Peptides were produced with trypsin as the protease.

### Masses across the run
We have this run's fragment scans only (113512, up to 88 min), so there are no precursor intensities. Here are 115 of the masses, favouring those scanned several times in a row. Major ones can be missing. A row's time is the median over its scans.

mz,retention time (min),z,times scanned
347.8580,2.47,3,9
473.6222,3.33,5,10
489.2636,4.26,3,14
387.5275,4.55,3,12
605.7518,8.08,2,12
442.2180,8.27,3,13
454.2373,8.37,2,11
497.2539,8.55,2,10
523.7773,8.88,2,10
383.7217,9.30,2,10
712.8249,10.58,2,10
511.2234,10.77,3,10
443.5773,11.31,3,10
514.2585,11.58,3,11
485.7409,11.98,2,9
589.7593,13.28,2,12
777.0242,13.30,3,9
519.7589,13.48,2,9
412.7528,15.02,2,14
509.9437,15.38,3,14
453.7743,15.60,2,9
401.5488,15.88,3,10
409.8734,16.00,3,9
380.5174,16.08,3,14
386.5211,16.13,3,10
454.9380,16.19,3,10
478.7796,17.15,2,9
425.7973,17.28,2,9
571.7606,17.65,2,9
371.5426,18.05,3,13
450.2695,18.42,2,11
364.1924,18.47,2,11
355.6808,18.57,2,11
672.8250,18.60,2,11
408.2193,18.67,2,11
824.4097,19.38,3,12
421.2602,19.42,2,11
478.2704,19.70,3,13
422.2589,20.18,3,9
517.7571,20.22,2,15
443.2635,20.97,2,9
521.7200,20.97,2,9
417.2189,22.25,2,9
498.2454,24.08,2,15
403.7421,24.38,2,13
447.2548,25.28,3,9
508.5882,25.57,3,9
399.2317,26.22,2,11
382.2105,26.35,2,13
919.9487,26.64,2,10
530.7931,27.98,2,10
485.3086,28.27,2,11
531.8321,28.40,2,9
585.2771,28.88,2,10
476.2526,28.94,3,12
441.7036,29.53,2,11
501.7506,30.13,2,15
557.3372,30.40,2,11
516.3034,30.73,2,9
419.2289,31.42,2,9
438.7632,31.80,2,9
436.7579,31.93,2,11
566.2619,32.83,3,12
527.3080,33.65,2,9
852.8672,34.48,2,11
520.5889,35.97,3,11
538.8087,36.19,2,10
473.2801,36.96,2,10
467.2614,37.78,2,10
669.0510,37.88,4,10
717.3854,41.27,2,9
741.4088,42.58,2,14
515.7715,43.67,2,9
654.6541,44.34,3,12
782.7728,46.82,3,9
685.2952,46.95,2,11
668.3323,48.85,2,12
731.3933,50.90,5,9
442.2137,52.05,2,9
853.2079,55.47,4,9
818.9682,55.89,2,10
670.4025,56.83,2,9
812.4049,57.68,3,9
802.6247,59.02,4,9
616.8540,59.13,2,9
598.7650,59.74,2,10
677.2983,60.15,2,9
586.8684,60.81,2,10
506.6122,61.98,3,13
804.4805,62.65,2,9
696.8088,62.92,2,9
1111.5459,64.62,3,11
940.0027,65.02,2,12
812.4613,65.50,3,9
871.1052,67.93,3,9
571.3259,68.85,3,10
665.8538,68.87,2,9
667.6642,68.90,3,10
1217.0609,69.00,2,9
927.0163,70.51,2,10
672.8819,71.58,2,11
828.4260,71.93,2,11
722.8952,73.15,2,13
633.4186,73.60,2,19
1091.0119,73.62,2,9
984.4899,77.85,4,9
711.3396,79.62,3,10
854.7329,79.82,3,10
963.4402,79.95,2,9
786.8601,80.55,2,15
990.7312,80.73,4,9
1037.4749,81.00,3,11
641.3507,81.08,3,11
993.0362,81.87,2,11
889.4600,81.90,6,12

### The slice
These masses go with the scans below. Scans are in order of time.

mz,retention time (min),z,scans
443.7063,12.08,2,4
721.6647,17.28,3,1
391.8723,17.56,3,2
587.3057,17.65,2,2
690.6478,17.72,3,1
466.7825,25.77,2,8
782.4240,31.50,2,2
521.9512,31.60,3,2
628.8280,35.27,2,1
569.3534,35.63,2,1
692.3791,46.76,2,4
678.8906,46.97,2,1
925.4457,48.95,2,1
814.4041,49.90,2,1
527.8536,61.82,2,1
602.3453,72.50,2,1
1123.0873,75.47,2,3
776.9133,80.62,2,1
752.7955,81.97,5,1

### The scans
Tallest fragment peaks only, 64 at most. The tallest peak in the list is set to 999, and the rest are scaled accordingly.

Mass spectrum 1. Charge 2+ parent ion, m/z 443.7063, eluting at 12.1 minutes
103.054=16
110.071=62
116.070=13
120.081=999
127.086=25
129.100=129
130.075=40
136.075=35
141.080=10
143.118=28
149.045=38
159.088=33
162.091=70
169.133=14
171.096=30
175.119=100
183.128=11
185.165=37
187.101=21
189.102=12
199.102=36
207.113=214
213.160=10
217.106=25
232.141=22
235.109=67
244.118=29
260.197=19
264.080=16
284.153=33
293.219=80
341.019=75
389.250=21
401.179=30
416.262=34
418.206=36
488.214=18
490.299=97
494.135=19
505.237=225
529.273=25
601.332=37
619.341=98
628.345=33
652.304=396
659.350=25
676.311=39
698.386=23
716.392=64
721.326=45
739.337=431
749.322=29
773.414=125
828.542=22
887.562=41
Explained peaks:
175.119 y1 +R
418.206 y3 +NE
505.237 y4 +S
652.304 y5 +F
739.337 y6 +S
235.109 b2 +FS
401.179 y3-NH3
488.214 y4-NH3
244.118 y4-H2O++
721.326 y6-H2O
207.113 a2
120.081 F immonium
Potential peptides:
* FSFSNER | 99%

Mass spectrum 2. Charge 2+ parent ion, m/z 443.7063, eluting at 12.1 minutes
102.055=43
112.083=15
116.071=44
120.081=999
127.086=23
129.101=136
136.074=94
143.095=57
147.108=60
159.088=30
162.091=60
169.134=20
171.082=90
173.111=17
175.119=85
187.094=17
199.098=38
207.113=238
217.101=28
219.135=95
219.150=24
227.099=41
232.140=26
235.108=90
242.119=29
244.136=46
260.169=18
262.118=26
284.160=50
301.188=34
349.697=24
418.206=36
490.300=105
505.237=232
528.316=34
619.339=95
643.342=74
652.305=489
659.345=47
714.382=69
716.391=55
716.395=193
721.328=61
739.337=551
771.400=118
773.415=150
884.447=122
The same precursor as scan 1 and at about the same time. The peaks in common include that scan's b2, y1, y3, y4, y5 and y6.
Explained peaks:
175.119 y1 +R
418.206 y3 +NE
505.237 y4 +S
652.305 y5 +F
739.337 y6 +S
235.108 b2 +FS
721.328 y6-H2O
207.113 a2
102.055 E immonium
120.081 F immonium
Potential peptides:
* FSFSNER | 99%

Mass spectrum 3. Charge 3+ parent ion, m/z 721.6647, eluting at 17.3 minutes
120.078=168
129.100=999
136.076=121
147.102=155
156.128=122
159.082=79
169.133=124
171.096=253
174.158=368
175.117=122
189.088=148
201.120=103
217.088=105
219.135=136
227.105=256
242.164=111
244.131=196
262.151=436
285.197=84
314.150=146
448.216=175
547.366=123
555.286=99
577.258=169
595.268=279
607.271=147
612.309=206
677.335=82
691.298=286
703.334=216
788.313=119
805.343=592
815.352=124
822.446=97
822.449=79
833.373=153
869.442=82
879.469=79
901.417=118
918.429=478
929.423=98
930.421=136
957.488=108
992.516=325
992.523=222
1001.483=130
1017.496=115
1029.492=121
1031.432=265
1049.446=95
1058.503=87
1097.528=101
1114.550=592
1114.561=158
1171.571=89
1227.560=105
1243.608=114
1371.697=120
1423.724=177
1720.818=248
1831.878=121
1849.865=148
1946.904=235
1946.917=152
Explained peaks:
175.117 y1 +R
262.151 y2 +S
448.216 y4 +AD
577.258 y5 +E
691.298 y6 +N
805.343 y7 +N
918.429 y8 +L
1017.496 y9 +V
1114.550 y10 +P
1371.697 y12 +KE
1720.818 y15 +SFD
1849.865 y16 +E
1946.904 y17 +P
1049.446 b9
788.313 y7-NH3
1097.528 y10-NH3
677.335 y12-H2O++
1031.432 b9-H2O
1227.560 b11-H2O
189.088 a2
227.105 int PE
244.131 int DK
120.078 F immonium
Potential peptides:
* ESPESFDKEPVLNNEADSR | 99%

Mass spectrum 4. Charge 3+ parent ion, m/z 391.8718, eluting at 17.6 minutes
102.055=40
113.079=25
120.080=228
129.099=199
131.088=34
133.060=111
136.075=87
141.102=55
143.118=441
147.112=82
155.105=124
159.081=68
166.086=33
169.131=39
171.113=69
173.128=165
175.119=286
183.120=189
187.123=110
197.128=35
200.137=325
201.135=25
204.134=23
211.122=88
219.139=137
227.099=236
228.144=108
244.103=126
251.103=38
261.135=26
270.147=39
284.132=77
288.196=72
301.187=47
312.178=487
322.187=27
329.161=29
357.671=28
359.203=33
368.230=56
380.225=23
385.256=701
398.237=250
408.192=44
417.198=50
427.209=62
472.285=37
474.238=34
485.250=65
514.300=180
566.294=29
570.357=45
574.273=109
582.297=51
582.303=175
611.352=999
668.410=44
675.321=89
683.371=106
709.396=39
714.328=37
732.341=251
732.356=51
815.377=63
Explained peaks:
175.119 y1 +R
312.178 y2 +H
427.209 y3 +D
574.273 y4 +F
675.321 y5 +T
732.341 y6 +G
417.198 y7++ +T
329.161 y5-H2O++
714.328 y6-H2O
357.671 y6-H2O++
815.377 y7-H2O
408.192 y7-H2O++
200.137 a2
120.080 F immonium
Potential peptides:
* INITGTFDHR | 99%

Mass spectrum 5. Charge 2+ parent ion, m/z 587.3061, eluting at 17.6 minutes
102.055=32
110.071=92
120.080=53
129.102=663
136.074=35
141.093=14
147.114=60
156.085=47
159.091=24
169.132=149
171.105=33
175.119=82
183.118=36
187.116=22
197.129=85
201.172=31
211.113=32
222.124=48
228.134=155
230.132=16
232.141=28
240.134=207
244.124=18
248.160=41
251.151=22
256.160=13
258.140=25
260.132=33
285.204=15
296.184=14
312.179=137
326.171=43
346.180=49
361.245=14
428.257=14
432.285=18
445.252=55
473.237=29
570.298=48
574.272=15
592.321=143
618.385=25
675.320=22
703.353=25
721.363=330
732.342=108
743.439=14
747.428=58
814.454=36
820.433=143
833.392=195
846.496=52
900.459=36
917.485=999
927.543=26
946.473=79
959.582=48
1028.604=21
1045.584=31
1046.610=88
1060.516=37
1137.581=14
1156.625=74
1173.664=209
The same neutral mass as scan 4, in a different charge state and at about the same time. The peaks in common include scan 4's y1, y2, y4, y5 and y6.
Explained peaks:
175.119 y1 +R
312.179 y2 +H
574.272 y4 +FD
675.320 y5 +T
732.342 y6 +G
833.392 y7 +T
946.473 y8 +I
1060.516 y9 +N
228.134 b2 +IN
110.071 H immonium
120.080 F immonium
Potential peptides:
* INITGTFDHR | 99%

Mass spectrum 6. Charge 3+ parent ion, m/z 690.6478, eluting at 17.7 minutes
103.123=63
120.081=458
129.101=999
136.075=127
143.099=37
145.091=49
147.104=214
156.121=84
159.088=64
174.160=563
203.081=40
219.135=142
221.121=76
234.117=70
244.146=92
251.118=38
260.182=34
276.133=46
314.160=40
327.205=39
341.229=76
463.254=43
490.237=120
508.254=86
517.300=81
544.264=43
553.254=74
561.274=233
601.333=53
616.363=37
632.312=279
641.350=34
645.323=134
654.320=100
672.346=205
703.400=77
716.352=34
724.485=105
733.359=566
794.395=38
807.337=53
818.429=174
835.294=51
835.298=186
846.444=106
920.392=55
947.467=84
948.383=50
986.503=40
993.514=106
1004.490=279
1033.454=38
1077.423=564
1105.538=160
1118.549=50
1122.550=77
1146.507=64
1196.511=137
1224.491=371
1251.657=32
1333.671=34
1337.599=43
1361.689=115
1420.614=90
Explained peaks:
490.237 y4
561.274 y5 +A
632.312 y6 +A
733.359 y7 +T
846.444 y8 +I
993.514 y9 +F
1122.550 y10 +E
835.298 b7
948.383 b8 +I
1077.423 b9 +E
1224.491 b10 +F
1105.538 y10-NH3
1420.614 b12-H2O
920.392 a8
120.081 F immonium
Potential peptides:
* DDDTNHHIEFITAASNNR | 90%

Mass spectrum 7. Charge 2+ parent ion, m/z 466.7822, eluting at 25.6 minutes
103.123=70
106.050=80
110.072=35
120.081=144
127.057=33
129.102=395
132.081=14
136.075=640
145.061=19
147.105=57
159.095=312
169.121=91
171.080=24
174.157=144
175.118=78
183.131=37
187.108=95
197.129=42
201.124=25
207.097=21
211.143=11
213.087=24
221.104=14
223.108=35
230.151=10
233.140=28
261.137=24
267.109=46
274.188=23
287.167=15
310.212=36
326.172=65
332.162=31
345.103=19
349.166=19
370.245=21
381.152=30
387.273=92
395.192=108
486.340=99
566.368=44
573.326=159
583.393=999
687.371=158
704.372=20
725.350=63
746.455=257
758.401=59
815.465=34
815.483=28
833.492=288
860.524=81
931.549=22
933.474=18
Explained peaks:
175.118 y1 +R
274.188 y2 +V
387.273 y3 +L
486.340 y4 +V
583.393 y5 +P
746.455 y6 +Y
833.492 y7 +S
187.108 b2 +VS
370.245 y3-NH3
566.368 y5-NH3
815.483 y7-H2O
332.162 b3-H2O
197.129 int PV
310.212 int PVL
136.075 Y immonium
Potential peptides:
* VSYPVLVR | 99%

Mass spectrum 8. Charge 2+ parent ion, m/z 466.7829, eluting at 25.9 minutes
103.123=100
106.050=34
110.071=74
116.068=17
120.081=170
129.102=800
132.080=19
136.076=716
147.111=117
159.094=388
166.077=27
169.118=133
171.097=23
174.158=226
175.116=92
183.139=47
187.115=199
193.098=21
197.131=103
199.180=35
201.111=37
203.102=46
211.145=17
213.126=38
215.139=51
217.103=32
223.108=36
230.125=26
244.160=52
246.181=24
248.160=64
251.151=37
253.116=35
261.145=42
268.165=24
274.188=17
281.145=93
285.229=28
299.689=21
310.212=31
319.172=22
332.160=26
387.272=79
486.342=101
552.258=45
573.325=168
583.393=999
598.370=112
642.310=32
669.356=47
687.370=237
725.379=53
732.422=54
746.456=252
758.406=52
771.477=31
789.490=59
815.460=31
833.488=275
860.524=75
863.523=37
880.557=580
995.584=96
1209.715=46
The same precursor as scan 7 and at about the same time. The peaks in common include scan 7's y1, y2, y3, y4, y5, y6 and y7.
Explained peaks:
175.116 y1 +R
274.188 y2 +V
387.272 y3 +L
486.342 y4 +V
583.393 y5 +P
746.456 y6 +Y
833.488 y7 +S
332.160 b3-H2O
310.212 int PVL
136.076 Y immonium
Potential peptides:
* VSYPVLVR | 99%

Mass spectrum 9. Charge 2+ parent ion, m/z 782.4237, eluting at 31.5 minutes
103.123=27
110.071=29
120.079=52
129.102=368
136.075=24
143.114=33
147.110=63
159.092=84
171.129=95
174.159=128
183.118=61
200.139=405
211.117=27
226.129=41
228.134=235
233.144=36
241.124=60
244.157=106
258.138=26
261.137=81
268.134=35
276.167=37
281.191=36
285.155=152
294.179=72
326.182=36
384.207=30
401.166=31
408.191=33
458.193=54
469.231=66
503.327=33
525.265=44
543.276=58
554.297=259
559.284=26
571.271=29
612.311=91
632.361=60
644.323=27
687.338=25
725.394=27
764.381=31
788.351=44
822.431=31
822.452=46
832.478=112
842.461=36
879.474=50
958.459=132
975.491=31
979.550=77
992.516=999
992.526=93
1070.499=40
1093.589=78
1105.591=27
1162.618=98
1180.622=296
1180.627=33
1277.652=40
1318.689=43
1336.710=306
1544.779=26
Explained peaks:
632.361 y5
832.478 y7 +TV
979.550 y8 +F
1093.589 y9 +N
1180.622 y10 +S
1336.710 y12 +GV
725.394 y13++ +I
228.134 b2 +NI
285.155 b3 +G
129.102 y1-H2O
1162.618 y10-H2O
1318.689 y12-H2O
200.139 a2
120.079 F immonium
Potential peptides:
* NIGVSNFTVEDLKK | 99%

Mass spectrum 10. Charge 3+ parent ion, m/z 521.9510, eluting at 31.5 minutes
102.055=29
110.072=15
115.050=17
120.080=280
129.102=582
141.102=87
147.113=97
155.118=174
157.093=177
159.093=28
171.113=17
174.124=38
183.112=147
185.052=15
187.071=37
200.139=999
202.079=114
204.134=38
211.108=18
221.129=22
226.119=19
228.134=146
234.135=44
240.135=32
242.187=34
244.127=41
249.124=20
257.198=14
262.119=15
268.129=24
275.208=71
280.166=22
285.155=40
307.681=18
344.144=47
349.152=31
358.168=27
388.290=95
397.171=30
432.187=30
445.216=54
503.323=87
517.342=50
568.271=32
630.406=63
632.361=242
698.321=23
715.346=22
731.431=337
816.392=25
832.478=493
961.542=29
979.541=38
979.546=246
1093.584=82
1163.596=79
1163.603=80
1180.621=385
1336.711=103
The same neutral mass as scan 9, in a different charge state and at about the same time. The peaks in common include scan 9's b2, b3, y5, y7, y8, y9, y10 and y12.
Explained peaks:
147.113 y1 +K
275.208 y2 +K
388.290 y3 +L
503.323 y4 +D
632.361 y5 +E
731.431 y6 +V
832.478 y7 +T
979.546 y8 +F
1093.584 y9 +N
1180.621 y10 +S
1336.711 y12 +GV
228.134 b2 +NI
285.155 b3 +G
129.102 y1-H2O
257.198 y2-H2O
307.681 y5-H2O++
961.542 y8-H2O
1163.596 y10-NH3
211.108 b2-NH3
268.129 b3-NH3
568.271 b6-NH3
715.346 b7-NH3
816.392 b8-NH3
200.139 a2
171.113 int IG
221.129 int FT-CO
226.119 int GVS-H2O
242.187 int LK
244.127 int GVS
249.124 int FT
262.119 int NF
344.144 int VED
349.152 int SNF
102.055 E immonium
120.080 F immonium
Potential peptides:
* NIGVSNFTVEDLKK | 99%

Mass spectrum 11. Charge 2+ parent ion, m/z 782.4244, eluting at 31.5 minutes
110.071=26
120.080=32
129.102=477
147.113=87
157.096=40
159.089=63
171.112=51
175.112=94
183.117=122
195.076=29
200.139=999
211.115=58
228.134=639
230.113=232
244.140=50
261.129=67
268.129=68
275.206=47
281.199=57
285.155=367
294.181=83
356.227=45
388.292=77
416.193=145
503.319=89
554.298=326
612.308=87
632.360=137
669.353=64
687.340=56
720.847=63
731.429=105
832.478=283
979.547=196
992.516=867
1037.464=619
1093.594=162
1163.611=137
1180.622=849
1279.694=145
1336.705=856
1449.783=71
Same precursor as scan 9 and at about the same time. Recurring here: that scan's b2, b3, y5, y7, y8, y9, y10 and y12.
Explained peaks:
147.113 y1 +K
275.206 y2 +K
388.292 y3 +L
503.319 y4 +D
632.360 y5 +E
731.429 y6 +V
832.478 y7 +T
979.547 y8 +F
1093.594 y9 +N
1180.622 y10 +S
1279.694 y11 +V
1336.705 y12 +G
1449.783 y13 +I
228.134 b2 +NI
285.155 b3 +G
129.102 y1-H2O
268.129 b3-NH3
200.139 a2
157.096 int GV
171.112 int IG
120.080 F immonium
Potential peptides:
* NIGVSNFTVEDLKK | 99%

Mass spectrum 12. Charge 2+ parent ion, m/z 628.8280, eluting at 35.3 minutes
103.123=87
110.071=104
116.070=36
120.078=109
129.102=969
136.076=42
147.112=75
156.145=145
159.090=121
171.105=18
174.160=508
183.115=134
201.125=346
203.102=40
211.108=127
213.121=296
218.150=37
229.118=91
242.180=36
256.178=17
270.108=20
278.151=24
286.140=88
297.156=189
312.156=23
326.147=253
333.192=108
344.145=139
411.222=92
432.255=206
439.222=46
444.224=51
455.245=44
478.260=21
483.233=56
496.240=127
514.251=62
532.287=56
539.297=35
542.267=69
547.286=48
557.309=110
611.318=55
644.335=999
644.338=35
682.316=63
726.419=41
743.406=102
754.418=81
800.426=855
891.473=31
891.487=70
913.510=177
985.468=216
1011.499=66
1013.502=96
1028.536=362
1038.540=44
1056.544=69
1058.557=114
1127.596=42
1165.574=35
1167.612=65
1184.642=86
Explained peaks:
333.192 y3 +TGR
432.255 y4 +V
547.286 y5 +D
644.335 y6 +P
743.406 y7 +V
800.426 y8 +G
913.510 y9 +I
1028.536 y10 +D
1127.596 y11 +V
229.118 b2 +EV
344.145 b3 +D
514.251 b5 +IG
211.108 b2-H2O
439.222 b4-H2O
496.240 b5-H2O
201.125 a2
286.140 int DIG
312.156 int VPD
411.222 int VPDV
Potential peptides:
* EVDIGVPDVTGR | 99%

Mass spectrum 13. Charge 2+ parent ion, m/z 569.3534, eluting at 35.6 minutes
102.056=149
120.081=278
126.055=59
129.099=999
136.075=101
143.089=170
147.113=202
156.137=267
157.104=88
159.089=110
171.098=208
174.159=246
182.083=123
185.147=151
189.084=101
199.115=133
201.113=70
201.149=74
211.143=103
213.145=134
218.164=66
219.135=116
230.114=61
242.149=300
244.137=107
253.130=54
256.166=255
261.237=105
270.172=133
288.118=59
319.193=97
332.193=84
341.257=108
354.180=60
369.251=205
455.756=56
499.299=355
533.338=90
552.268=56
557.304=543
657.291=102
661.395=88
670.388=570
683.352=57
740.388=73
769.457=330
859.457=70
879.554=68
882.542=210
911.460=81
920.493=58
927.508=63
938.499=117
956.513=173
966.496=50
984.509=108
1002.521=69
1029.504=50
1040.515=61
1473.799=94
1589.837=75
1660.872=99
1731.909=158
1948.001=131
Explained peaks:
147.113 y1 +K
332.193 y4 +GAG
557.304 y7 +GPA
670.388 y8 +L
769.457 y9 +V
882.542 y10 +L
256.166 b3 +VGV
369.251 b4 +L
341.257 a4
354.180 int PAGAG
Potential peptides:
* VGVLVLGPAGAGK | 99%

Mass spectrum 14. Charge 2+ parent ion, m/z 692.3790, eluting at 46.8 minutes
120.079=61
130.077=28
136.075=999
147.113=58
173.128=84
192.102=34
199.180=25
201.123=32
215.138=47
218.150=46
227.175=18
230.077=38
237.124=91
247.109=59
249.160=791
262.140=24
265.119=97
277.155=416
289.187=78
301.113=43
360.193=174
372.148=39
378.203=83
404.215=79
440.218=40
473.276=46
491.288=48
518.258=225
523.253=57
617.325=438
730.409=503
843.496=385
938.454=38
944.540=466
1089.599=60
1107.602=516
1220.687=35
Explained peaks:
147.113 y1 +K
218.150 y2 +A
289.187 y3 +A
404.215 y4 +D
518.258 y5 +N
617.325 y6 +V
730.409 y7 +I
843.496 y8 +L
944.540 y9 +T
1107.602 y10 +Y
1220.687 y11 +L
277.155 b2 +YL
440.218 b3 +Y
201.123 y2-NH3
1089.599 y10-H2O
523.253 b4-H2O
249.160 a2
199.180 int LI-CO
215.138 int TL
227.175 int LI
230.077 int ND
237.124 int YT-CO
247.109 int YT-H2O
265.119 int YT
301.113 int NDA
360.193 int LYT-H2O
378.203 int LYT
491.288 int LYTL
136.075 Y immonium
Potential peptides:
* YLYTLIVNDAAK | 99%

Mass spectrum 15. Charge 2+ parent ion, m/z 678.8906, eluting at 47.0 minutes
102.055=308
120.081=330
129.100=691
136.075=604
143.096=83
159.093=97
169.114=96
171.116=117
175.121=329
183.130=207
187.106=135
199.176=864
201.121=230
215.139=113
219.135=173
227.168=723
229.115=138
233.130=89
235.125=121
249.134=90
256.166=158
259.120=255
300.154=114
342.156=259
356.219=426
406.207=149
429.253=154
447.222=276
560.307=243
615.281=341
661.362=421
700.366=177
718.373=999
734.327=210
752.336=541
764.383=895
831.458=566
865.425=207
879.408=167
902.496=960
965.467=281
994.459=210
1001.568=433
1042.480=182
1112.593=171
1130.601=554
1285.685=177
Explained peaks:
447.222 y4
560.307 y5 +L
661.362 y6 +T
718.373 y7 +G
831.458 y8 +L
902.496 y9 +A
1001.568 y10 +V
1130.601 y11 +E
356.219 b3 +LLE
700.366 y7-H2O
1112.593 y11-H2O
300.154 int EVA
102.055 E immonium
Potential peptides:
* LLEVALGTLGNEK | 99%
Likely interfering peptide: HPPFSADIEYDPEDYLK/3 at m/z 679.31, with b7 752.336, y6 764.383, b8 865.425, y7 879.408, b9 994.459, y8 1042.480

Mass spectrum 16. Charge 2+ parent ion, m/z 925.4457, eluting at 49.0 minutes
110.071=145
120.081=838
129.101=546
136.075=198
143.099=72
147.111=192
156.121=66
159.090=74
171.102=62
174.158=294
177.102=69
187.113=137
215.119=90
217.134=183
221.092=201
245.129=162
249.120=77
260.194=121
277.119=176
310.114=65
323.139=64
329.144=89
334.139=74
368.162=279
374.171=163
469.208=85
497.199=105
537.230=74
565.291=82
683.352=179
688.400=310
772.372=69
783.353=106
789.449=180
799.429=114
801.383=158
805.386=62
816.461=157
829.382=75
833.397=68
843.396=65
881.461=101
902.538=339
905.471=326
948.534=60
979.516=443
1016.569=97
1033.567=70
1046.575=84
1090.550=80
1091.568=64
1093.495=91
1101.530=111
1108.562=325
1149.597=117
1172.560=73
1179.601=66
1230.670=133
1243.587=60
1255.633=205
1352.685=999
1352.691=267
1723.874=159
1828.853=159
Explained peaks:
147.111 y1 +K
260.194 y2 +L
688.400 y7
816.461 y8 +Q
979.516 y9 +Y
1108.562 y10 +E
1255.633 y11 +F
1352.685 y12 +P
843.396 y15++ +GFE
221.092 b2 +YG
368.162 b3 +F
497.199 b4 +E
129.101 y1-H2O
799.429 y8-NH3
1090.550 y10-H2O
469.208 a4
217.134 int PF-CO
245.129 int PF
277.119 int FE
334.139 int GFE
374.171 int FEP
537.230 int PFEY
120.081 F immonium
136.075 Y immonium
Potential peptides:
* YGFEPFEYQGGSQVLK with an M+1 precursor | 99%

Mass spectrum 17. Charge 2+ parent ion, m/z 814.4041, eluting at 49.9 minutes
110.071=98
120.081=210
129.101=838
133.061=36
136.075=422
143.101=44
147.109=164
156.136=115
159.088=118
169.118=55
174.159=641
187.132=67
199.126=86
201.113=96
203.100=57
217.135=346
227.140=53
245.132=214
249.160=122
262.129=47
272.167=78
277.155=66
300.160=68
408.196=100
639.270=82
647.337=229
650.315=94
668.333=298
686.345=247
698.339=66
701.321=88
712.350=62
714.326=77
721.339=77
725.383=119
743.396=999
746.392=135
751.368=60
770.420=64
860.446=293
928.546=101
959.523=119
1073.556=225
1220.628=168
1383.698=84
Explained peaks:
647.337 y6
860.446 y8 +NV
959.523 y9 +V
1073.556 y10 +N
1220.628 y11 +F
1383.698 y12 +Y
245.132 b2 +ML
408.196 b3 +Y
129.101 y1-H2O
217.135 a2
120.081 F immonium
136.075 Y immonium
Potential peptides:
* MLYFNVNVGTNDIK | 90%

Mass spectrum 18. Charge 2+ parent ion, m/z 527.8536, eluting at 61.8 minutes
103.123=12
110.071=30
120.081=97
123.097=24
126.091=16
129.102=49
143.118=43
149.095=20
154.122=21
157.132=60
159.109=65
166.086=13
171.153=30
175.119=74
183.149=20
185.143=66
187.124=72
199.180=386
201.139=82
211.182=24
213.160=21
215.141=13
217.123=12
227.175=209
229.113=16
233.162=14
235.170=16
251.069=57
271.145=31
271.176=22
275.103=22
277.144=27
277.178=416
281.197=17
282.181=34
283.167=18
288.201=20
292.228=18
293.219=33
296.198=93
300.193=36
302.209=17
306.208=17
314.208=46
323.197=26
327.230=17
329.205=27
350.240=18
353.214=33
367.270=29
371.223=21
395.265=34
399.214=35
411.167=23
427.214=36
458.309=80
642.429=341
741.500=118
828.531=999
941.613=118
Explained peaks:
175.119 y1 +R
288.201 y2 +I
458.309 y4 +AV
642.429 y6 +LA
741.500 y7 +V
828.531 y8 +S
941.613 y9 +L
227.175 b2 +IL
314.208 b3 +S
271.176 y2-NH3
296.198 b3-H2O
395.265 b4-H2O
199.180 a2
213.160 int VL
282.181 int LSV-H2O
300.193 int LSV
Potential peptides:
* ILSVLAAVIR | 99%

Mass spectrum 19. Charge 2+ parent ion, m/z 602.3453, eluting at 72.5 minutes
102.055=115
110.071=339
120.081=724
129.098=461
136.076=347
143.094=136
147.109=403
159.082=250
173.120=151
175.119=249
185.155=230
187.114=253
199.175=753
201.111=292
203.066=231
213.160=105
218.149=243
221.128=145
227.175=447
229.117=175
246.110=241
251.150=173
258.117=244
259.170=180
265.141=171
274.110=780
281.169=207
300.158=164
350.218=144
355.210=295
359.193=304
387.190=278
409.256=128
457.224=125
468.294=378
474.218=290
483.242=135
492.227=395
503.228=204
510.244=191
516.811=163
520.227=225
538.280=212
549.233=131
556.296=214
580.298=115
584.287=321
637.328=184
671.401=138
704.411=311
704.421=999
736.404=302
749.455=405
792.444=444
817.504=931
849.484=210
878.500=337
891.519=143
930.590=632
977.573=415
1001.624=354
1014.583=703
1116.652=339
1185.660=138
Explained peaks:
218.149 y2 +AK
355.210 y3 +H
468.294 y4 +L
704.421 y6 +HV
817.504 y7 +I
409.256 y7++
930.590 y8 +I
1001.624 y9 +A
1116.652 y10 +D
203.066 b2 +SD
387.190 b4 +AI
637.328 b6 +IH
736.404 b7 +V
849.484 b8 +L
246.110 a3
359.193 a4
300.158 int DAI
350.218 int IHV
110.071 H immonium
Potential peptides:
* SDAIIHVLHAK | 99%

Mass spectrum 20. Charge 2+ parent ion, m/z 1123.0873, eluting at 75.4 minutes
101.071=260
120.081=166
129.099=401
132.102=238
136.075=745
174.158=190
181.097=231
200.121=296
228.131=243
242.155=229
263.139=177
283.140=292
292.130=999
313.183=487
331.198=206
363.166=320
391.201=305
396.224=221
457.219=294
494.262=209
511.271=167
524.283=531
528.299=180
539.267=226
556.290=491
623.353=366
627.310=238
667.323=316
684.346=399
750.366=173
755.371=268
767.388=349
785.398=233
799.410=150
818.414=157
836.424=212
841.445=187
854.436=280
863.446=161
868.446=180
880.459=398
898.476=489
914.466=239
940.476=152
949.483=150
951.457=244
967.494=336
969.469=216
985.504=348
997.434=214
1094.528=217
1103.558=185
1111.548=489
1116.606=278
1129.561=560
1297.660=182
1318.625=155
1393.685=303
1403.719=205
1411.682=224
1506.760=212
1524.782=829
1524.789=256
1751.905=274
Explained peaks:
132.102 y1 +L
331.198 y3 +QA
494.262 y4 +Y
1116.606 y10
457.219 b4
556.290 b5 +V
684.346 b6 +Q
785.398 b7 +T
898.476 b8 +L
985.504 b9 +S
1129.561 b11 +GS
1297.660 b13 +PA
1411.682 b14 +N
1524.782 b15 +L
1751.905 b17 +QV
539.267 b5-NH3
667.323 b6-NH3
767.388 b7-H2O
880.459 b8-H2O
967.494 b9-H2O
1111.548 b11-H2O
1393.685 b14-H2O
1506.760 b15-H2O
263.139 int VY
283.140 int PAN
292.130 int YQ
363.166 int YQA
391.201 int QVY
396.224 int PANL
524.283 int PANLQ
623.353 int PANLQV
101.071 Q immonium
136.075 Y immonium
Potential peptides:
* WGVNVQTLSGSPANLQVYQAL | 95%

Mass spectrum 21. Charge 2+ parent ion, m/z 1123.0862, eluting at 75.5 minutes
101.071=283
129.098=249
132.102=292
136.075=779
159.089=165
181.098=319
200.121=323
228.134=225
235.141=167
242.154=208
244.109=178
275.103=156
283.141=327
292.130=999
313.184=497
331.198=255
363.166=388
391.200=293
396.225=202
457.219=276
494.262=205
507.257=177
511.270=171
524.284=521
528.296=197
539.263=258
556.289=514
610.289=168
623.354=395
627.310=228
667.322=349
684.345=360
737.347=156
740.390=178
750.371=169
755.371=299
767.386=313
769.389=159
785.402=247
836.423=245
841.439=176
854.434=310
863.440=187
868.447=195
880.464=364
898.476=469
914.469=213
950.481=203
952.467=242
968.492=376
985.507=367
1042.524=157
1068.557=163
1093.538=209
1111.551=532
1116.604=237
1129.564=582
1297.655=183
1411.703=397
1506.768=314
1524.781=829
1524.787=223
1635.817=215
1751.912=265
Same precursor as scan 20 and at about the same time. Recurring here: scan 20's b13, b14, b15, b17, y1, y3, y4 and y10.
Explained peaks:
132.102 y1 +L
331.198 y3 +QA
494.262 y4 +Y
1116.604 y10
244.109 b2 +WG
457.219 b4 +VN
556.289 b5 +V
684.345 b6 +Q
785.402 b7 +T
898.476 b8 +L
985.507 b9 +S
1042.524 b10 +G
1129.564 b11 +S
1297.655 b13 +PA
1411.703 b14 +N
1524.781 b15 +L
1751.912 b17 +QV
313.184 y3-H2O
539.263 b5-NH3
667.322 b6-NH3
767.386 b7-H2O
880.464 b8-H2O
968.492 b9-NH3
1111.551 b11-H2O
1506.768 b15-H2O
1635.817 b16-NH3
528.296 a5
228.134 int VQ
283.141 int PAN
292.130 int YQ
363.166 int YQA
391.200 int QVY
396.225 int PANL
524.284 int PANLQ
623.354 int PANLQV
101.071 Q immonium
136.075 Y immonium
159.089 W immonium
Potential peptides:
* WGVNVQTLSGSPANLQVYQAL | 95%

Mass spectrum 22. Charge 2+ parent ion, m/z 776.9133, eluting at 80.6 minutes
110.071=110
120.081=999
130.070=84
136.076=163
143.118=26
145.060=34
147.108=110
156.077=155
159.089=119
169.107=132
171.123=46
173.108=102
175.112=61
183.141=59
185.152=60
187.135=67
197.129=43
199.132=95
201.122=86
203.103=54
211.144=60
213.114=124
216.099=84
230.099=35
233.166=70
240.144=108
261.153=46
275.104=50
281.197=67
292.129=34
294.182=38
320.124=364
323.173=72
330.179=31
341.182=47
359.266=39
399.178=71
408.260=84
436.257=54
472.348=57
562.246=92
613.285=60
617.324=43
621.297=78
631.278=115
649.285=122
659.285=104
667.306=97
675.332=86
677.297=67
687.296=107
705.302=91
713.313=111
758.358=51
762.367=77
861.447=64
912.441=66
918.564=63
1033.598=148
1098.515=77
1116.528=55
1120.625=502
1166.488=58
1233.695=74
Explained peaks:
359.266 y3 +VLK
472.348 y4 +I
918.564 y8
1033.598 y9 +N[Deamidated]
1120.625 y10 +S
320.124 b3 +DGF
145.060 a2
292.129 a3
120.081 F immonium
Potential peptides:
* DGFISN[Deamidated]GELFIVLK | 80%

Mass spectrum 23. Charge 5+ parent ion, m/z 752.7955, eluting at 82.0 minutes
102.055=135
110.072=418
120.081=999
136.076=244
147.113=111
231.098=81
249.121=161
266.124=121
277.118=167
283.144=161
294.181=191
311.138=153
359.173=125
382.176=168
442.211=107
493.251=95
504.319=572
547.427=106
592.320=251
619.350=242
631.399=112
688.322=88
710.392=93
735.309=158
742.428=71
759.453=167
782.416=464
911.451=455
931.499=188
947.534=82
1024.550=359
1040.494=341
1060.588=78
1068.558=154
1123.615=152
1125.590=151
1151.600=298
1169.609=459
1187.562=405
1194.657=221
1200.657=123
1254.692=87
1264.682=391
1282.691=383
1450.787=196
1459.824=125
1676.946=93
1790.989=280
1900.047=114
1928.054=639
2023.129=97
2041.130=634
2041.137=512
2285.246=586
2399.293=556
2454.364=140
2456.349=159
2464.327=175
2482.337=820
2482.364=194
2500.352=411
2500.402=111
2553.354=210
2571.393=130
Explained peaks:
147.113 y1 +K
294.181 y2 +F
504.319 y4 +PI
619.350 y5 +D
782.416 y6 +Y
911.451 y7 +E
1040.494 y8 +E
1187.562 y9 +F
266.124 b2 +HQ
493.251 b4 +NL
592.320 b5 +V
931.499 b8 +PLE
1068.558 b9 +H
1169.609 b10 +T
1282.691 b11 +L
1450.787 b13 +PA
1676.946 b15 +LL
1790.989 b16 +N
1928.054 b17 +H
2041.137 b18 +L
2285.246 b20 +PF
2399.293 b21 +N
2500.352 b22 +T
2571.393 b23 +A
1151.600 b10-H2O
1264.682 b11-H2O
2023.129 b18-H2O
1060.588 b19-H2O++
2482.337 b22-H2O
2553.354 b23-H2O
1254.692 a11
1900.047 a17
249.121 int FE-CO
277.118 int FE
359.173 int PFN
102.055 E immonium
110.072 H immonium
120.081 F immonium
136.076 Y immonium
Potential peptides:
* HQNLVPLEHTLPALLNHLPFNTAFEEYDPIFK with an M+2 precursor | 90%
* HQNLVPLEHTLPALLNHLPFN[Deamidated]TAFEEYDPIFK with an M+1 precursor | 5%

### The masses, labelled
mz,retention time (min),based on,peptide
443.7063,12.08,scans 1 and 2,FSFSNER
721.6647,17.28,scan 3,ESPESFDKEPVLNNEADSR
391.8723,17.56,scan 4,INITGTFDHR
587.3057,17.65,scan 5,INITGTFDHR
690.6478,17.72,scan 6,DDDTNHHIEFITAASNNR
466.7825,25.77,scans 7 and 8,VSYPVLVR
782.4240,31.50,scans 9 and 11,NIGVSNFTVEDLKK
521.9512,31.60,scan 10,NIGVSNFTVEDLKK
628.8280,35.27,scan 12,EVDIGVPDVTGR
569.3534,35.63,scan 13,VGVLVLGPAGAGK
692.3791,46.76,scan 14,YLYTLIVNDAAK
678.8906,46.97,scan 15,LLEVALGTLGNEK
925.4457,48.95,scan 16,YGFEPFEYQGGSQVLK with an M+1 precursor
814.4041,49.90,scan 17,MLYFNVNVGTNDIK
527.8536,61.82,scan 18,ILSVLAAVIR
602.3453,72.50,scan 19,SDAIIHVLHAK
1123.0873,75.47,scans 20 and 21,WGVNVQTLSGSPANLQVYQAL
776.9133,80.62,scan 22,DGFISN[Deamidated]GELFIVLK (uncertain)
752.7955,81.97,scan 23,HQNLVPLEHTLPALLNHLPFNTAFEEYDPIFK with an M+2 precursor